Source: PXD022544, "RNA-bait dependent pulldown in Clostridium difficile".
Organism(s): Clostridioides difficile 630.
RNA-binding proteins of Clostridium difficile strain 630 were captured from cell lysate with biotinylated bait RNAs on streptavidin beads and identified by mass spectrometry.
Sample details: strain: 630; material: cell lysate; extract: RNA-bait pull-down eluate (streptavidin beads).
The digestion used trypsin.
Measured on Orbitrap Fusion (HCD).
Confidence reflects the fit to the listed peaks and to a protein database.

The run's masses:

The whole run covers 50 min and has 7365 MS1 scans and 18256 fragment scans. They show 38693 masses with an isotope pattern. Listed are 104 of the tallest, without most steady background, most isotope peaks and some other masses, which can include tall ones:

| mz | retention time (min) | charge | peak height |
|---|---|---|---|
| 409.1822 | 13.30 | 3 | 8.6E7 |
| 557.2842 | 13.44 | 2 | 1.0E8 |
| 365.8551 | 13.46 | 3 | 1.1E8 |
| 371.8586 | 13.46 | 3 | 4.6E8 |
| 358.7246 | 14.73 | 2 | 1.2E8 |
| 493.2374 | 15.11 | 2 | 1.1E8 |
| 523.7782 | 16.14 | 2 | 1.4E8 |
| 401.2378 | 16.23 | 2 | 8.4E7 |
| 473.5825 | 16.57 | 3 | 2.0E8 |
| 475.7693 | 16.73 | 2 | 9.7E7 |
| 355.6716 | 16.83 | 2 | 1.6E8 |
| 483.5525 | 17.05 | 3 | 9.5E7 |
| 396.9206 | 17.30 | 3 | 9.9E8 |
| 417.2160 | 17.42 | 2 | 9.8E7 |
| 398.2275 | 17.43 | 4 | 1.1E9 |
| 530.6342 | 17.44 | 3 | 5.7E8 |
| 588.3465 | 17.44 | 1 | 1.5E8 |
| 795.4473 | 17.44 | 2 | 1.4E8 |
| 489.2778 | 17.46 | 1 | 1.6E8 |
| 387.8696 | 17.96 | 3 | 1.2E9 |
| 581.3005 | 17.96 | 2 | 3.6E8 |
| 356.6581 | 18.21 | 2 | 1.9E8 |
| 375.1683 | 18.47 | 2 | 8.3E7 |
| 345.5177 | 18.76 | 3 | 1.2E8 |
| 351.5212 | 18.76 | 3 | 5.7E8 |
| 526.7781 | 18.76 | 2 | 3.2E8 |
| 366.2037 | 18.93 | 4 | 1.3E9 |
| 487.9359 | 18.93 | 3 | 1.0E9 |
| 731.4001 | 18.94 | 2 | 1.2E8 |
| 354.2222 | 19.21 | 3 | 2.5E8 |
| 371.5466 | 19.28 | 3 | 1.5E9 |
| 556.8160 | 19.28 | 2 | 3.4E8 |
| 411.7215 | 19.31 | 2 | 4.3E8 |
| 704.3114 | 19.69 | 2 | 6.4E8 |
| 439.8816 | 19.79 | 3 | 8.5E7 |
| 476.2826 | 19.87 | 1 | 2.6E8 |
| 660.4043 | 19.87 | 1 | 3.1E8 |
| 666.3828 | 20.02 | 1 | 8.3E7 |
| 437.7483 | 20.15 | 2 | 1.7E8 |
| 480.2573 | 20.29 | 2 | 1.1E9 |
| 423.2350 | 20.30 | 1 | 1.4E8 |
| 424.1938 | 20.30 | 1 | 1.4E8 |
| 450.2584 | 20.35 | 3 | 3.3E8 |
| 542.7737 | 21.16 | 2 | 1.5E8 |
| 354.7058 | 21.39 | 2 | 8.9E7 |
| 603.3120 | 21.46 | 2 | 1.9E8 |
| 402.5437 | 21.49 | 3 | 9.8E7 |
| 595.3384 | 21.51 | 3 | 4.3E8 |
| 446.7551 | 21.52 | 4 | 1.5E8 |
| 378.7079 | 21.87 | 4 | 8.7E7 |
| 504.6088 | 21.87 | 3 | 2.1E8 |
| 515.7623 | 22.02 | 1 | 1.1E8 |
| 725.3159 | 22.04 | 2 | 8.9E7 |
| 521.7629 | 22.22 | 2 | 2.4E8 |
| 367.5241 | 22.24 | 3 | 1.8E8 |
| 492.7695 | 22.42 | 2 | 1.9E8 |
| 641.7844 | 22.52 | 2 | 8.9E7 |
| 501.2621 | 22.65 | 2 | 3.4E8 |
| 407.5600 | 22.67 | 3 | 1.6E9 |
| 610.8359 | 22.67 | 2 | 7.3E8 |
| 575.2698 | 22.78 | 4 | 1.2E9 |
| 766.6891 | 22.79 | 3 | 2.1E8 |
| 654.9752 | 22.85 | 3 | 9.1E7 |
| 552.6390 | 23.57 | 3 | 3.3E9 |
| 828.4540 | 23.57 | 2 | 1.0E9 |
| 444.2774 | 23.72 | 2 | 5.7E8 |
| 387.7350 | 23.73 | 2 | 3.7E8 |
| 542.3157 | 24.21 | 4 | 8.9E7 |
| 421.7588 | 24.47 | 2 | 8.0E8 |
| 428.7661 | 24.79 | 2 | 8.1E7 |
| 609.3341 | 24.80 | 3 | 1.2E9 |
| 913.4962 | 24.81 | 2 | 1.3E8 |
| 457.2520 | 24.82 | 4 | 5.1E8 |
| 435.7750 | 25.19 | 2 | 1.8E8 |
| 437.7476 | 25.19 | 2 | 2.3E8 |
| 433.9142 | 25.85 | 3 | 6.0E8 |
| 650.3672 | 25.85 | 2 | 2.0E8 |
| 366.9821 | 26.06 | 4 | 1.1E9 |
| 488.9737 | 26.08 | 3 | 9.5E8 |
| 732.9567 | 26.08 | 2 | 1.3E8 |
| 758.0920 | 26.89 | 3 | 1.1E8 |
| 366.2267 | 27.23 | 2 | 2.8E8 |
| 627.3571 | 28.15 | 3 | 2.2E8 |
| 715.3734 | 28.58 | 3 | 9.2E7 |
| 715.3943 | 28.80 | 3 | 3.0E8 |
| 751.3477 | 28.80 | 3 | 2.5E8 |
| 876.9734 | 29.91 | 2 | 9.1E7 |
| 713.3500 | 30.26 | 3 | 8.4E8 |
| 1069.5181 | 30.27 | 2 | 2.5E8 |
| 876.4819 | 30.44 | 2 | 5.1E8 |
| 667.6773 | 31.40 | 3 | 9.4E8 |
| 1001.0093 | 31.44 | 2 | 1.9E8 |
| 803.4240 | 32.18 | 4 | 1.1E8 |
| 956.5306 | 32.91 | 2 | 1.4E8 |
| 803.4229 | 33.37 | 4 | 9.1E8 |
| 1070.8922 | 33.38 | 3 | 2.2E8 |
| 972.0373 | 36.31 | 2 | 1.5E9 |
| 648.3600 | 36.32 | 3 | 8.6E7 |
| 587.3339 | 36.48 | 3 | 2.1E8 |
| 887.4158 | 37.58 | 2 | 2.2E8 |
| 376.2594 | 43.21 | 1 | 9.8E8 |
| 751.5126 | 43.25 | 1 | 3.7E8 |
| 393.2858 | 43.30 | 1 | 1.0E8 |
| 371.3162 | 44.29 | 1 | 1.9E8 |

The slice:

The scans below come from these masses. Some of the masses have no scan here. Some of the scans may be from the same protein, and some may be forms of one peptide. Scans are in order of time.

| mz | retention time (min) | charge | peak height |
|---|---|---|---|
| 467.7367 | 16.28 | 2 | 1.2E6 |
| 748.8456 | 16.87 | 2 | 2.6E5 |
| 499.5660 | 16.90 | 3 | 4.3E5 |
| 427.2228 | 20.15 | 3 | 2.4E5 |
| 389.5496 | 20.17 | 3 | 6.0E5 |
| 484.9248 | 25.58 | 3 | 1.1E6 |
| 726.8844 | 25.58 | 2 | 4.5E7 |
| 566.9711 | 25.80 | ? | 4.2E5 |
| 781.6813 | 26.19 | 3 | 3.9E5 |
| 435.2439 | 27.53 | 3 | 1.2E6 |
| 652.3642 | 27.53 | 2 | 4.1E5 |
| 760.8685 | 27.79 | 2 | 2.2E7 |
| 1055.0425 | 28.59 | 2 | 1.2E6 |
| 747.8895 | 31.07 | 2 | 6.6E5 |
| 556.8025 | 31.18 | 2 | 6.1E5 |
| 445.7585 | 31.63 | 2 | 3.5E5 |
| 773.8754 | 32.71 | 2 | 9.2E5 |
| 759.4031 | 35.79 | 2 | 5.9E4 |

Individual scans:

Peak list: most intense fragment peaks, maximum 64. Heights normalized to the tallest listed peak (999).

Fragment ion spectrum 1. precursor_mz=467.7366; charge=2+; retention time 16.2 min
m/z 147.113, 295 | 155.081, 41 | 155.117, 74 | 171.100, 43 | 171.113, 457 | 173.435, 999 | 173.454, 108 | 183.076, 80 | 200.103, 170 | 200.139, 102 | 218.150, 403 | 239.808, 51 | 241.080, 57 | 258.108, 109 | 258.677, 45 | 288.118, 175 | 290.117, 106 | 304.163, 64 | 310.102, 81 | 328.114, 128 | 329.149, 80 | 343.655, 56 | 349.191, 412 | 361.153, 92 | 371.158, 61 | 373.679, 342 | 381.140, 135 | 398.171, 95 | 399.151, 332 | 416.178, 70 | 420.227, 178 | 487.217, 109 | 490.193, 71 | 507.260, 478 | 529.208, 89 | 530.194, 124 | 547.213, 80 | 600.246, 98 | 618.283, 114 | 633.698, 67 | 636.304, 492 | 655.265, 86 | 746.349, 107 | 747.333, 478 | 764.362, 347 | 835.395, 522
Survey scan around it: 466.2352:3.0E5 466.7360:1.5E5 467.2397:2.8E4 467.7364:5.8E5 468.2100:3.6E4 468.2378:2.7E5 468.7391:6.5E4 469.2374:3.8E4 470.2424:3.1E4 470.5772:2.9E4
Ions assigned: 835.395 (y_8), 636.304 (y_6), 507.260 (y_5), 747.333 (y_7-17), 171.113 (b_2), 349.191 (y_3), 218.150 (y_2), 764.362 (y_7), 373.679 (y_7-18^2+), 147.113 (y_1), 420.227 (y_4), 288.118 (internal-ESA), 200.103 (internal-AQ), 258.108 (internal-QE), 746.349 (y_7-18), 290.117 (internal-SAM), 200.139 (y_2-18), 361.153 (internal-SAMA), 329.149 (internal-AQE), 416.178 (internal-AQES)
Proposed peptides:
- VAQESAMAK (99%)
Source protein: Acyl-CoA dehydrogenase, short-chain specific (acdB, Q188I5)

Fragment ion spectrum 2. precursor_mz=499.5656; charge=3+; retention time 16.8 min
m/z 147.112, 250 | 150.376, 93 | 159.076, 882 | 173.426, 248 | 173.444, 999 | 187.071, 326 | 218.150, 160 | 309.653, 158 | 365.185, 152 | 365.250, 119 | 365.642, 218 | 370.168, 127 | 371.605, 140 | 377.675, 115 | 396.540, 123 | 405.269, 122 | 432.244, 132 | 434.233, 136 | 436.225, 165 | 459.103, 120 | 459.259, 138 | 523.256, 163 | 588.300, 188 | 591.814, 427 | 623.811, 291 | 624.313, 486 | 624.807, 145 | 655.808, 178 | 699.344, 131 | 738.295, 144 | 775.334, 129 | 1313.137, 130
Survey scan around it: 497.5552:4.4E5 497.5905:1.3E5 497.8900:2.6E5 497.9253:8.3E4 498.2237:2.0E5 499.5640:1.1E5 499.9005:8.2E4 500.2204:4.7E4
Ions assigned: 159.076 (a_2), 187.071 (b_2), 623.811 (y_12-64^2+), 147.112 (y_1), 588.300 (y_6-64), 655.808 (y_12^2+), 436.225 (y_4), 523.256 (y_5), 218.150 (y_2), 365.185 (y_3), 459.259 (y_5-64)
Proposed peptides:
- DAGM[Oxidation]RVAQESAM[Oxidation]AK (90%)
Source protein: Acyl-CoA dehydrogenase, short-chain specific (acdB, Q188I5)

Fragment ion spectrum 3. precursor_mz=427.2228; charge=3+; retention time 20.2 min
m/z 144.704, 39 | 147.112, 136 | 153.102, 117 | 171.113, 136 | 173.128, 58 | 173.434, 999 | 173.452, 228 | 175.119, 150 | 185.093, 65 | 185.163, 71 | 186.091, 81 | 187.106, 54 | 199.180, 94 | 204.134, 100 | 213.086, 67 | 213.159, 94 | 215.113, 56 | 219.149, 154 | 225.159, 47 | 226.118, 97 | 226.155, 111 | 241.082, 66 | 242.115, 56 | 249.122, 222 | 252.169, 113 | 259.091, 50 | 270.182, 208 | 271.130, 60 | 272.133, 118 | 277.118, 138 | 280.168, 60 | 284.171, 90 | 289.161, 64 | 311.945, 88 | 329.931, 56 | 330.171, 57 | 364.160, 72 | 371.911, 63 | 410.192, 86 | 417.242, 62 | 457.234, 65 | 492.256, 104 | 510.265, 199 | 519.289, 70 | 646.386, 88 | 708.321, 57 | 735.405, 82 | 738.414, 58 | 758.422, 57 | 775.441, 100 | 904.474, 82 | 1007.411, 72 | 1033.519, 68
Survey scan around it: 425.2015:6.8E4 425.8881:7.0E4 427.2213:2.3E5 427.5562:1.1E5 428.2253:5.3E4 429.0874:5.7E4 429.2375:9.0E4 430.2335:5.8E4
Ions assigned: 219.149 (a_2), 147.112 (y_1), 775.441 (y_7), 204.134 (y_2), 646.386 (y_6), 904.474 (y_8), 1033.519 (y_9), 187.106 (y_2-17)
Proposed peptides:
- VFEEESNKLGK (90%)
Source protein: GMP synthase [glutamine-hydrolyzing] (guaA, Q18CT8)

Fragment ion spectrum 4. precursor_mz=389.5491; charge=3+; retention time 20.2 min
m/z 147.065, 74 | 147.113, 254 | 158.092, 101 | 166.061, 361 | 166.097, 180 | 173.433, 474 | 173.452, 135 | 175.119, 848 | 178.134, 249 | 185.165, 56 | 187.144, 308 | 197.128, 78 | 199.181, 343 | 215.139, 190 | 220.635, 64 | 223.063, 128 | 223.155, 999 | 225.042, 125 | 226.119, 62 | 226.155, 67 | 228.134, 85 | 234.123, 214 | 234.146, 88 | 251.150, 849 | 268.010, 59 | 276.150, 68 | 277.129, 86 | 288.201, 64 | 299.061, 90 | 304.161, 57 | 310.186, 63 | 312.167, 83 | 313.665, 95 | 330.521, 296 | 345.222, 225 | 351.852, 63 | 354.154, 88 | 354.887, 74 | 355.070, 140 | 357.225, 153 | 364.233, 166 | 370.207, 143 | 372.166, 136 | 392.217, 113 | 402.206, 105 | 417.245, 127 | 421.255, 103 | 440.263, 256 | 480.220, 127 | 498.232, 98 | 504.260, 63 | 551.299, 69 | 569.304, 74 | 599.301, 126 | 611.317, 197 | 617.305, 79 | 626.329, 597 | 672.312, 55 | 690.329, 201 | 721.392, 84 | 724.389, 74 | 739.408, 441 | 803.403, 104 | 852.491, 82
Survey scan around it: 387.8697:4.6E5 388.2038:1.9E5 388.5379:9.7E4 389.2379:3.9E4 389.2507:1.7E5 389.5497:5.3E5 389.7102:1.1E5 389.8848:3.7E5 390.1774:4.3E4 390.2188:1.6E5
Ions assigned: no ion series assigned
Proposed peptides: no confident match

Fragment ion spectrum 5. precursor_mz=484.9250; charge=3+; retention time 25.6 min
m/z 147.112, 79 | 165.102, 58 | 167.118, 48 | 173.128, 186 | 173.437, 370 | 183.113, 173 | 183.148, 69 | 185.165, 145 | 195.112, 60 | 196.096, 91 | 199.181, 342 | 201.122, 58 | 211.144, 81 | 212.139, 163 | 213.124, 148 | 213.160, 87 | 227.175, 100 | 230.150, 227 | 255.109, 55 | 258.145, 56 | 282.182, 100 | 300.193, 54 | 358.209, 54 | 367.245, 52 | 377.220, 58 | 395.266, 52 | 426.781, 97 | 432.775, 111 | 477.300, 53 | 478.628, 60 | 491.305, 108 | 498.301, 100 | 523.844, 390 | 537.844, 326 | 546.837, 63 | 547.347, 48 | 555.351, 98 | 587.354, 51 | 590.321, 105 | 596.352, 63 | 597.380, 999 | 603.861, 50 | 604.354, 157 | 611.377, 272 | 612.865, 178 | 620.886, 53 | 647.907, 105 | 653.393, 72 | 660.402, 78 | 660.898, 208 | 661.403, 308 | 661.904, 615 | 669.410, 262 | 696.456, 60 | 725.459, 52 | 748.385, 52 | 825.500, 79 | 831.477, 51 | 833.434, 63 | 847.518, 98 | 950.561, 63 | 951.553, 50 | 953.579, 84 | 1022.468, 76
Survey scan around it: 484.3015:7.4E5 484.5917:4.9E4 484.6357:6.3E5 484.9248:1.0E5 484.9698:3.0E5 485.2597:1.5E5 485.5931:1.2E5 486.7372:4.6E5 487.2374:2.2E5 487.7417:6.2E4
Ions assigned: 185.165 (a_2), 590.321 (y_5), 282.182 (b_3-18), 213.160 (b_2), 147.112 (y_1), 1022.468 (y_9-18), 258.145 (y_2-17), 300.193 (b_3), 395.266 (b_4-18), 748.385 (y_7)
Proposed peptides:
- IVSIYEGTSEVQK (90%)
Source protein: Acyl-CoA dehydrogenase, short-chain specific (acdB, Q188I5)

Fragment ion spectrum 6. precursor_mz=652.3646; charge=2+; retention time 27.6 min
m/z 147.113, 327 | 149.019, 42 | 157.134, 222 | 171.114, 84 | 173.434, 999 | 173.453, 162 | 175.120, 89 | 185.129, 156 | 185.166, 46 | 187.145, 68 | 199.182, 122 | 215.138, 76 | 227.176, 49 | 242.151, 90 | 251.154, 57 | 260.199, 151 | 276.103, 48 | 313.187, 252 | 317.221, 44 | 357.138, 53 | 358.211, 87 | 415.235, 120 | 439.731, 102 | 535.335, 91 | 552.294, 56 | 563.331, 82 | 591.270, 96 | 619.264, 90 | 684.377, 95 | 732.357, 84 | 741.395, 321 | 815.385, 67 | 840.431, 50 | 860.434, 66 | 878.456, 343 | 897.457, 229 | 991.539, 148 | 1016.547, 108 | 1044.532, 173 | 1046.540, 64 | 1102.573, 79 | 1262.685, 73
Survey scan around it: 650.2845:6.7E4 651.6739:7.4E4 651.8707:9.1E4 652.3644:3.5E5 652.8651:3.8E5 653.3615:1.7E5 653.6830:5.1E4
Ions assigned: 878.456 (y_8), 147.113 (y_1), 741.395 (y_7), 313.187 (b_3), 897.457 (b_9), 157.134 (a_2), 1044.532 (b_10), 185.129 (b_2), 260.199 (y_2), 991.539 (y_9), 439.731 (y_8^2+), 684.377 (y_6), 535.335 (a_5), 242.151 (internal-LQ), 563.331 (b_5), 1102.573 (y_10-17), 840.431 (b_8)
Proposed peptides:
- ALQLHGGYGFIK (99%)
Source protein: Acyl-CoA dehydrogenase, short-chain specific (acdB, Q188I5)

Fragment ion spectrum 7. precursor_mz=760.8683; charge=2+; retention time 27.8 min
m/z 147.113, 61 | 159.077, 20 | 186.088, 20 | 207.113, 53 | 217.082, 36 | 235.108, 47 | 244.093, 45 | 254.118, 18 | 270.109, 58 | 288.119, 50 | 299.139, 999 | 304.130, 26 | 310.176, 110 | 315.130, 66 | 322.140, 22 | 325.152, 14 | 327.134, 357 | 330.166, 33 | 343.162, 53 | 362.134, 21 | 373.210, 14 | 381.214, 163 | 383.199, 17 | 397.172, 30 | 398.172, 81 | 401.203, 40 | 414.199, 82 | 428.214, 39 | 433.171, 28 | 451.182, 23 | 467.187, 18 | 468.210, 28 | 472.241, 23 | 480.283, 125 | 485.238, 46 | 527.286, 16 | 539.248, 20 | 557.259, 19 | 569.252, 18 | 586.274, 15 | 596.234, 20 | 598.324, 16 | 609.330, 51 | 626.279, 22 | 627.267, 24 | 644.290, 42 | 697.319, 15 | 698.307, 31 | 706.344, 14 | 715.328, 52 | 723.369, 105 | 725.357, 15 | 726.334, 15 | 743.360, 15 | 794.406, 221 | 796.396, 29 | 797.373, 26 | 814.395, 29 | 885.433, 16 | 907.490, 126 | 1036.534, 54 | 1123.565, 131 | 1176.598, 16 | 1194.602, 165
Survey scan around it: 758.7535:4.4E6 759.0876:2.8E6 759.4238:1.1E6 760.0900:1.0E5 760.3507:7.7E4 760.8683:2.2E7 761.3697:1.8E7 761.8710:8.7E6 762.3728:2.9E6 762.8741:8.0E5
Ions assigned: 299.139 (a_2), 327.134 (b_2), 794.406 (y_7), 1194.602 (y_11), 381.214 (y_3), 1123.565 (y_10), 907.490 (y_8), 480.283 (y_4), 310.176 (y_2), 723.369 (y_6), 414.199 (internal-ANEV), 398.172 (b_3), 315.130 (internal-ANE), 147.113 (y_1), 270.109 (internal-ASE-18), 1036.534 (y_9), 207.113 (internal-YA-28), 343.162 (internal-NEV), 609.330 (y_5), 288.119 (internal-ASE), 235.108 (internal-YA), 244.093 (internal-NE), 401.203 (internal-ASEI), 428.214 (internal-EIAN), 217.082 (internal-SE), 330.166 (internal-SEI), 304.130 (internal-YAS-18), 451.182 (internal-YASE), 322.140 (internal-YAS), 596.234 (b_5-18), 186.088 (internal-AN), 159.077 (internal-AS), 1176.598 (y_11-18), 706.344 (y_6-17), 325.152 (internal-NEV-18)
Proposed peptides:
- YYASEIANEVAYK (99%)
Source protein: Acyl-CoA dehydrogenase, short-chain specific (acdB, Q188I5)

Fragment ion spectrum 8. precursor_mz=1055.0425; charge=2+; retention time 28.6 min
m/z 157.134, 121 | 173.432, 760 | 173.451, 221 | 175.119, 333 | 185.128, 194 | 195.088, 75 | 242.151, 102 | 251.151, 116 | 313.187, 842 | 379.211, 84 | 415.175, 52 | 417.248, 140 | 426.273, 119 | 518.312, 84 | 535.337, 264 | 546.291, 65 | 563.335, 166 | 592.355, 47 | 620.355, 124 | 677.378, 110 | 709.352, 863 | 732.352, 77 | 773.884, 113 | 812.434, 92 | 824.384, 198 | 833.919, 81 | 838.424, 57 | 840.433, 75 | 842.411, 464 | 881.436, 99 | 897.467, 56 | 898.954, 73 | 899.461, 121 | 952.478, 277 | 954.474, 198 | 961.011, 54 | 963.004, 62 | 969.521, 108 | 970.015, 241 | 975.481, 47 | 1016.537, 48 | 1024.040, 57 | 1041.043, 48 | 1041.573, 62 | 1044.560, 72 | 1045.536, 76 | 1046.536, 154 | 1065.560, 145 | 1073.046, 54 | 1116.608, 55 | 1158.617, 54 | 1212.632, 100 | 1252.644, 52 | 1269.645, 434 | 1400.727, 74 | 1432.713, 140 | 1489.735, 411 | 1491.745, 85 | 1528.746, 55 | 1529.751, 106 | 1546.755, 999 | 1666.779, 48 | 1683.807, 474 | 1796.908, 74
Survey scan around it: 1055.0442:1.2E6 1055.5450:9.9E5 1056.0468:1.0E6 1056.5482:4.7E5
Relative to scan 6, the neutral mass is about 805.36 Da heavier. The peaks in common include scan 6's b_2, b_3, b_5, b_8 and b_9. Shifted by that mass: scan 6's y_1 to 952.478 (y_7 here), y_2 to 1065.560 (y_8 here), y_6 to 1489.735 (y_12 here), y_7 to 1546.755 (y_13 here), y_8 to 1683.807 (y_14 here).
Ions assigned: 1546.755 (y_13), 709.352 (y_5), 313.187 (b_3), 1683.807 (y_14), 842.411 (y_14^2+), 1269.645 (y_10), 1489.735 (y_12), 175.119 (y_1), 952.478 (y_7), 535.337 (a_5), 824.384 (y_6), 954.474 (y_16-17^2+), 185.128 (b_2), 563.335 (b_5), 1046.536 (p-17^2+), 1065.560 (y_8), 417.248 (y_3), 1432.713 (y_11), 620.355 (b_6), 157.134 (a_2), 899.461 (y_15^2+ 13C), 426.273 (b_4), 251.151 (internal-LH), 773.884 (y_13^2+), 677.378 (b_7), 1529.751 (y_13-17), 242.151 (internal-LQ), 1212.632 (y_9), 379.211 (internal-QLH), 840.433 (b_8), 195.088 (internal-HG), 1400.727 (b_13), 1796.908 (y_15), 898.954 (y_15^2+), 546.291 (y_4), 838.424 (b_15-17^2+), 897.467 (b_9), 1528.746 (y_13-18), 1252.644 (y_10-17), 415.175 (internal-HGGY), 1666.779 (y_14-17), 592.355 (a_6)
Proposed peptides:
- ALQLHGGYGFIKDYEIER (99%)
Source protein: Acyl-CoA dehydrogenase, short-chain specific (acdB, Q188I5)

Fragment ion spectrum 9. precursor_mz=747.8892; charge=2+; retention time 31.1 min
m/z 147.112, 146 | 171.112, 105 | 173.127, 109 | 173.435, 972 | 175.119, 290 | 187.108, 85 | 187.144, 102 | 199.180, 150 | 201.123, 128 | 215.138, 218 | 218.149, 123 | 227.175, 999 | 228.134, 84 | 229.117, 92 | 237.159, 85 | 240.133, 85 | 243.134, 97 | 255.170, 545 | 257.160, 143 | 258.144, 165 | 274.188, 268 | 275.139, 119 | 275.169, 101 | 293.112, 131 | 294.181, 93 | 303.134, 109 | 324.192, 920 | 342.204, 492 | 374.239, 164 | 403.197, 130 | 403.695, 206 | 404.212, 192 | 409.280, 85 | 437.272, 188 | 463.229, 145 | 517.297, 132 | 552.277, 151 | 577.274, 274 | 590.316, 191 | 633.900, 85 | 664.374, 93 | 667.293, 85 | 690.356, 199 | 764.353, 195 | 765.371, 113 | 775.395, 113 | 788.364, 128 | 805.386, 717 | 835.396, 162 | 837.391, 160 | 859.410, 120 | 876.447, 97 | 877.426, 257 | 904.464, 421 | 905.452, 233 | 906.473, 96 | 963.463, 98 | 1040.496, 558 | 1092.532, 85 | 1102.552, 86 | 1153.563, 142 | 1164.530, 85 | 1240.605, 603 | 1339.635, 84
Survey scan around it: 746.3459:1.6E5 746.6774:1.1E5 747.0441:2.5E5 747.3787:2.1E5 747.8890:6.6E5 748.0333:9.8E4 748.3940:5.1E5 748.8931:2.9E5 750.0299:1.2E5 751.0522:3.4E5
Compared with scan 5, the neutral mass is about 42.01 Da heavier. The peaks in common include scan 5's y_1 and y_5. Moved by the same mass: scan 5's b_2 to 255.170, b_3 to 342.204.
Ions assigned: 227.175 (a_2), 324.192 (b_3-18), 1240.605 (y_11), 1040.496 (y_9), 255.170 (b_2), 342.204 (b_3), 877.426 (y_8), 905.452 (b_8), 590.316 (y_5), 437.272 (b_4-18), 258.144 (y_2-17), 374.239 (y_3), 147.112 (y_1), 257.160 (y_2-18), 1153.563 (y_10), 293.112 (internal-YE), 201.123 (internal-SI), 859.410 (y_8-18), 173.127 (internal-SI-28), 275.169 (y_2), 229.117 (internal-EV), 187.108 (internal-VS), 237.159 (b_2-18), 228.134 (internal-VQ)
Proposed peptides:
- [Acetyl]-IVSIYEGTSEVQK (85%)
- another sequence or form (15%)
Source protein: Acyl-CoA dehydrogenase, short-chain specific (acdB, Q188I5)

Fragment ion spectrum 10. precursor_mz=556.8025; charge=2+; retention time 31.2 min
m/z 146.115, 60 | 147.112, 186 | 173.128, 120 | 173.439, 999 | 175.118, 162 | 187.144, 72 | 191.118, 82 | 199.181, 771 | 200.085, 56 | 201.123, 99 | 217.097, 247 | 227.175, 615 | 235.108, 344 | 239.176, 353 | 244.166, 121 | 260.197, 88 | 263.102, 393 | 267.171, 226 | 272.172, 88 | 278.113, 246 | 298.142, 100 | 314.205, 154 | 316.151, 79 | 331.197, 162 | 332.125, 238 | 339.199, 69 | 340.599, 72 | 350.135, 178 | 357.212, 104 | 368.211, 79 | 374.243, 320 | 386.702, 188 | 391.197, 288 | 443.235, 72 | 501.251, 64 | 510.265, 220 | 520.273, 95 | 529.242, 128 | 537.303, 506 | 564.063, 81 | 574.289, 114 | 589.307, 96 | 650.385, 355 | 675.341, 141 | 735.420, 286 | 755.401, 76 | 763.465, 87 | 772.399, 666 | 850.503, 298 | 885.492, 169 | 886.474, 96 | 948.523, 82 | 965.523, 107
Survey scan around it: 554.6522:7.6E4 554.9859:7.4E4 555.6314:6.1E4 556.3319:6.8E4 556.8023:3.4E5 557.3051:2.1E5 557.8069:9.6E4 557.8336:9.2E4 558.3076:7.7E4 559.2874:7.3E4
Ions assigned: 537.303 (y_4), 263.102 (b_2), 650.385 (y_5), 235.108 (a_2), 374.243 (y_3), 850.503 (y_7), 391.197 (internal-IYN), 332.125 (b_3-18), 147.112 (y_1), 350.135 (b_3), 314.205 (internal-SLI), 965.523 (y_8), 357.212 (y_3-17), 298.142 (internal-DSL-18), 520.273 (y_4-17), 260.197 (y_2), 763.465 (y_6), 316.151 (internal-DSL)
Proposed peptides:
- FDSLIYNLK (99%)
Source protein: CDP-glycerol:Poly(Glycerophosphate) glycerophosphotransferase (CD630_02440, Q18CY0)

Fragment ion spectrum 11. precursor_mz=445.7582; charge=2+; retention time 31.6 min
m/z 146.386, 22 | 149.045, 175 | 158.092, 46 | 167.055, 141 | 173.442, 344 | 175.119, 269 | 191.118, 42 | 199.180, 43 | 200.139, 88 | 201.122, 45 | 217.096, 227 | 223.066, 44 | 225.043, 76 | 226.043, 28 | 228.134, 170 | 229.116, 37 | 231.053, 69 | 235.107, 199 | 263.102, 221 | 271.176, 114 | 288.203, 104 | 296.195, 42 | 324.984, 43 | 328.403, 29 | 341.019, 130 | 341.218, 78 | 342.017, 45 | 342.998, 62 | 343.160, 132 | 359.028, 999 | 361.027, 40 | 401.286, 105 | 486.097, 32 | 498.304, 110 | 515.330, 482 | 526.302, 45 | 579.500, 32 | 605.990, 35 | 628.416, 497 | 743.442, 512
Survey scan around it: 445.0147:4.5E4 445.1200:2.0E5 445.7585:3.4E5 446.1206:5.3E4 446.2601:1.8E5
Ions assigned: 743.442 (y_6), 628.416 (y_5), 515.330 (y_4), 175.119 (y_1), 263.102 (b_2), 235.107 (a_2), 228.134 (internal-IN), 343.160 (internal-DIN), 271.176 (y_2-17), 498.304 (y_4-17), 401.286 (y_3), 288.203 (y_2), 200.139 (internal-IN-28), 341.218 (internal-INL), 158.092 (y_1-17), 201.122 (internal-DI-28), 229.116 (internal-DI)
Proposed peptides:
- FDINLIR (99%)
Source protein: GMP synthase [glutamine-hydrolyzing] (guaA, Q18CT8)

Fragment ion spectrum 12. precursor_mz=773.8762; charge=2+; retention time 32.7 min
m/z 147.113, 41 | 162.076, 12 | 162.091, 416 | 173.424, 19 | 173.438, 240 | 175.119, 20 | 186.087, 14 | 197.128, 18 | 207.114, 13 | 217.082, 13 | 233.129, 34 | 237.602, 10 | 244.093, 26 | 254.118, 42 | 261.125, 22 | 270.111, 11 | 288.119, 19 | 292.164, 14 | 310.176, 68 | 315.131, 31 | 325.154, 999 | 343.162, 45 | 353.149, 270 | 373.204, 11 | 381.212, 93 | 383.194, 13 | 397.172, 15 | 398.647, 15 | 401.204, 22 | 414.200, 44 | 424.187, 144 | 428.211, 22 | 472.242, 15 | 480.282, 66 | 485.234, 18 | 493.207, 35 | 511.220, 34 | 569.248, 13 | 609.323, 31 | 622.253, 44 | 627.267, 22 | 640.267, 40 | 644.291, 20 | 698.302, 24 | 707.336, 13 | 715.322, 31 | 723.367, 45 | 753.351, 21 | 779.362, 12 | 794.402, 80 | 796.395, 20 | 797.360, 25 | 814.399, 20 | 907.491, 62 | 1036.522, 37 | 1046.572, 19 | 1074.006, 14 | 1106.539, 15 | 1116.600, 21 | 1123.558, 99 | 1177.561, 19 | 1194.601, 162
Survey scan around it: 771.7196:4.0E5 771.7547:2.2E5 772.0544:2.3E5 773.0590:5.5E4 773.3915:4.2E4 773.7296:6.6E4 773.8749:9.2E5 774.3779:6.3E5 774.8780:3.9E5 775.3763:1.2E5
Relative to scan 7, this peptide measures about 26.02 Da heavier. Recurring here: scan 7's y_4, y_5, y_6, y_7, y_8, y_9, y_10 and y_11. Moved by the same mass: scan 7's b_2 to 353.149, b_3 to 424.187.
Ions assigned: 325.154 (a_2), 162.091 (a_1), 353.149 (b_2), 1194.601 (y_11), 424.187 (b_3), 1123.558 (y_10), 381.212 (y_3), 794.402 (y_7), 310.176 (y_2), 480.282 (y_4), 907.491 (y_8), 723.367 (y_6), 343.162 (internal-NEV), 414.200 (internal-ANEV), 622.253 (b_5-18), 147.113 (y_1), 640.267 (b_5), 1036.522 (y_9), 493.207 (b_4-18), 511.220 (b_4), 315.131 (internal-ANE), 609.323 (y_5), 244.093 (internal-NE), 401.204 (internal-ASEI), 753.351 (b_6), 1177.561 (y_11-17), 288.119 (internal-ASE), 1106.539 (y_10-17), 292.164 (y_2-18), 186.087 (internal-AN), 217.082 (internal-SE)
Proposed peptides:
- [Delta:H(2)C(2)]-YYASEIANEVAYK (85%)
- another sequence or form (15%)
Source protein: Acyl-CoA dehydrogenase, short-chain specific (acdB, Q188I5)

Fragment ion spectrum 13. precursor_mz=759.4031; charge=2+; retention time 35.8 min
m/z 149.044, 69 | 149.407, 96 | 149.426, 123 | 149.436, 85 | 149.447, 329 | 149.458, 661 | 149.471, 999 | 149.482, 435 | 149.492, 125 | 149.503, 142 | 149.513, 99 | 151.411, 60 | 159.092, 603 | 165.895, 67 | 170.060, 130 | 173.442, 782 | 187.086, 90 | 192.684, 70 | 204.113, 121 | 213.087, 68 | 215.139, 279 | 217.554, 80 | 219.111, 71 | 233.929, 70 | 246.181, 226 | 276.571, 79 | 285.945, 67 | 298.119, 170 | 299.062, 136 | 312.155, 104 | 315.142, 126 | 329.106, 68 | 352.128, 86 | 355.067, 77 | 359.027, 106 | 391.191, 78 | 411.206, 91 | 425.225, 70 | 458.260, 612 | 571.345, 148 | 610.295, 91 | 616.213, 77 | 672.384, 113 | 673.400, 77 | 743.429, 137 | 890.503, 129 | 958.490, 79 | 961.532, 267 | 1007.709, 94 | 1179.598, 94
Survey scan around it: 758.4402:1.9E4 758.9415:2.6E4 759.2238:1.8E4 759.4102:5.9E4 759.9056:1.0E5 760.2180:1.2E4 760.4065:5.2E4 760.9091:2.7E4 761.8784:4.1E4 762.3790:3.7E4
Ions assigned: 458.260 (y_4), 159.092 (immonium W), 215.139 (a_2), 961.532 (y_9), 246.181 (y_2), 571.345 (y_5), 743.429 (y_7), 890.503 (y_8), 672.384 (y_6), 312.155 (internal-PDV), 610.295 (b_5-18), 411.206 (b_3-18)
Proposed peptides:
- EIWQAFATLPDVK (99%)
Source protein: GMP synthase [glutamine-hydrolyzing] (guaA, Q18CT8)

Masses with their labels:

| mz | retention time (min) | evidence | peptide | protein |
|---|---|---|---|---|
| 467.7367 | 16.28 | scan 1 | VAQESAMAK | acdB |
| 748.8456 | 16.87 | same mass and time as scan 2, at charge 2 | DAGM[Oxidation]RVAQESAM[Oxidation]AK | acdB |
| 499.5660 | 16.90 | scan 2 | DAGM[Oxidation]RVAQESAM[Oxidation]AK | acdB |
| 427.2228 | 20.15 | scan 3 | VFEEESNKLGK | guaA |
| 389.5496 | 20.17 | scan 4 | no label | - |
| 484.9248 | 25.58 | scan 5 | IVSIYEGTSEVQK | acdB |
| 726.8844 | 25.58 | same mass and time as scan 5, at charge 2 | IVSIYEGTSEVQK | acdB |
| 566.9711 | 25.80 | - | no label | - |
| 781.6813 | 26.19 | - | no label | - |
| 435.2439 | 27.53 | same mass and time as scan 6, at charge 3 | ALQLHGGYGFIK | acdB |
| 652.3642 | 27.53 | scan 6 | ALQLHGGYGFIK | acdB |
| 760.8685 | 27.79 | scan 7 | YYASEIANEVAYK | acdB |
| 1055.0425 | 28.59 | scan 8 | ALQLHGGYGFIKDYEIER | acdB |
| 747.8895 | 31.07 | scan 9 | [Acetyl]-IVSIYEGTSEVQK | acdB |
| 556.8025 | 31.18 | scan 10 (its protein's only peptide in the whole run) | FDSLIYNLK | CDP-glycerol:Poly(Glycerophosphate) glycerophosphotransferase (Q18CY0) (rests on one peptide) |
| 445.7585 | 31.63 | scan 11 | FDINLIR | guaA |
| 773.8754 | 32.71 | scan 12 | [Delta:H(2)C(2)]-YYASEIANEVAYK | acdB |
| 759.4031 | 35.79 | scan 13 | EIWQAFATLPDVK | guaA |

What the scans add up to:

- Scans 1, 2, 5, 6, 7, 8, 9 and 12: 6 peptides of Acyl-CoA dehydrogenase, short-chain specific (acdB, Q188I5). These scans cover residues 305-349 and 356-368 of its 377 residues.
- Scans 3, 11 and 13: 3 peptides of GMP synthase [glutamine-hydrolyzing] (guaA, Q18CT8). These scans cover residues 269-275, 306-316 and 429-441 of its 511 residues.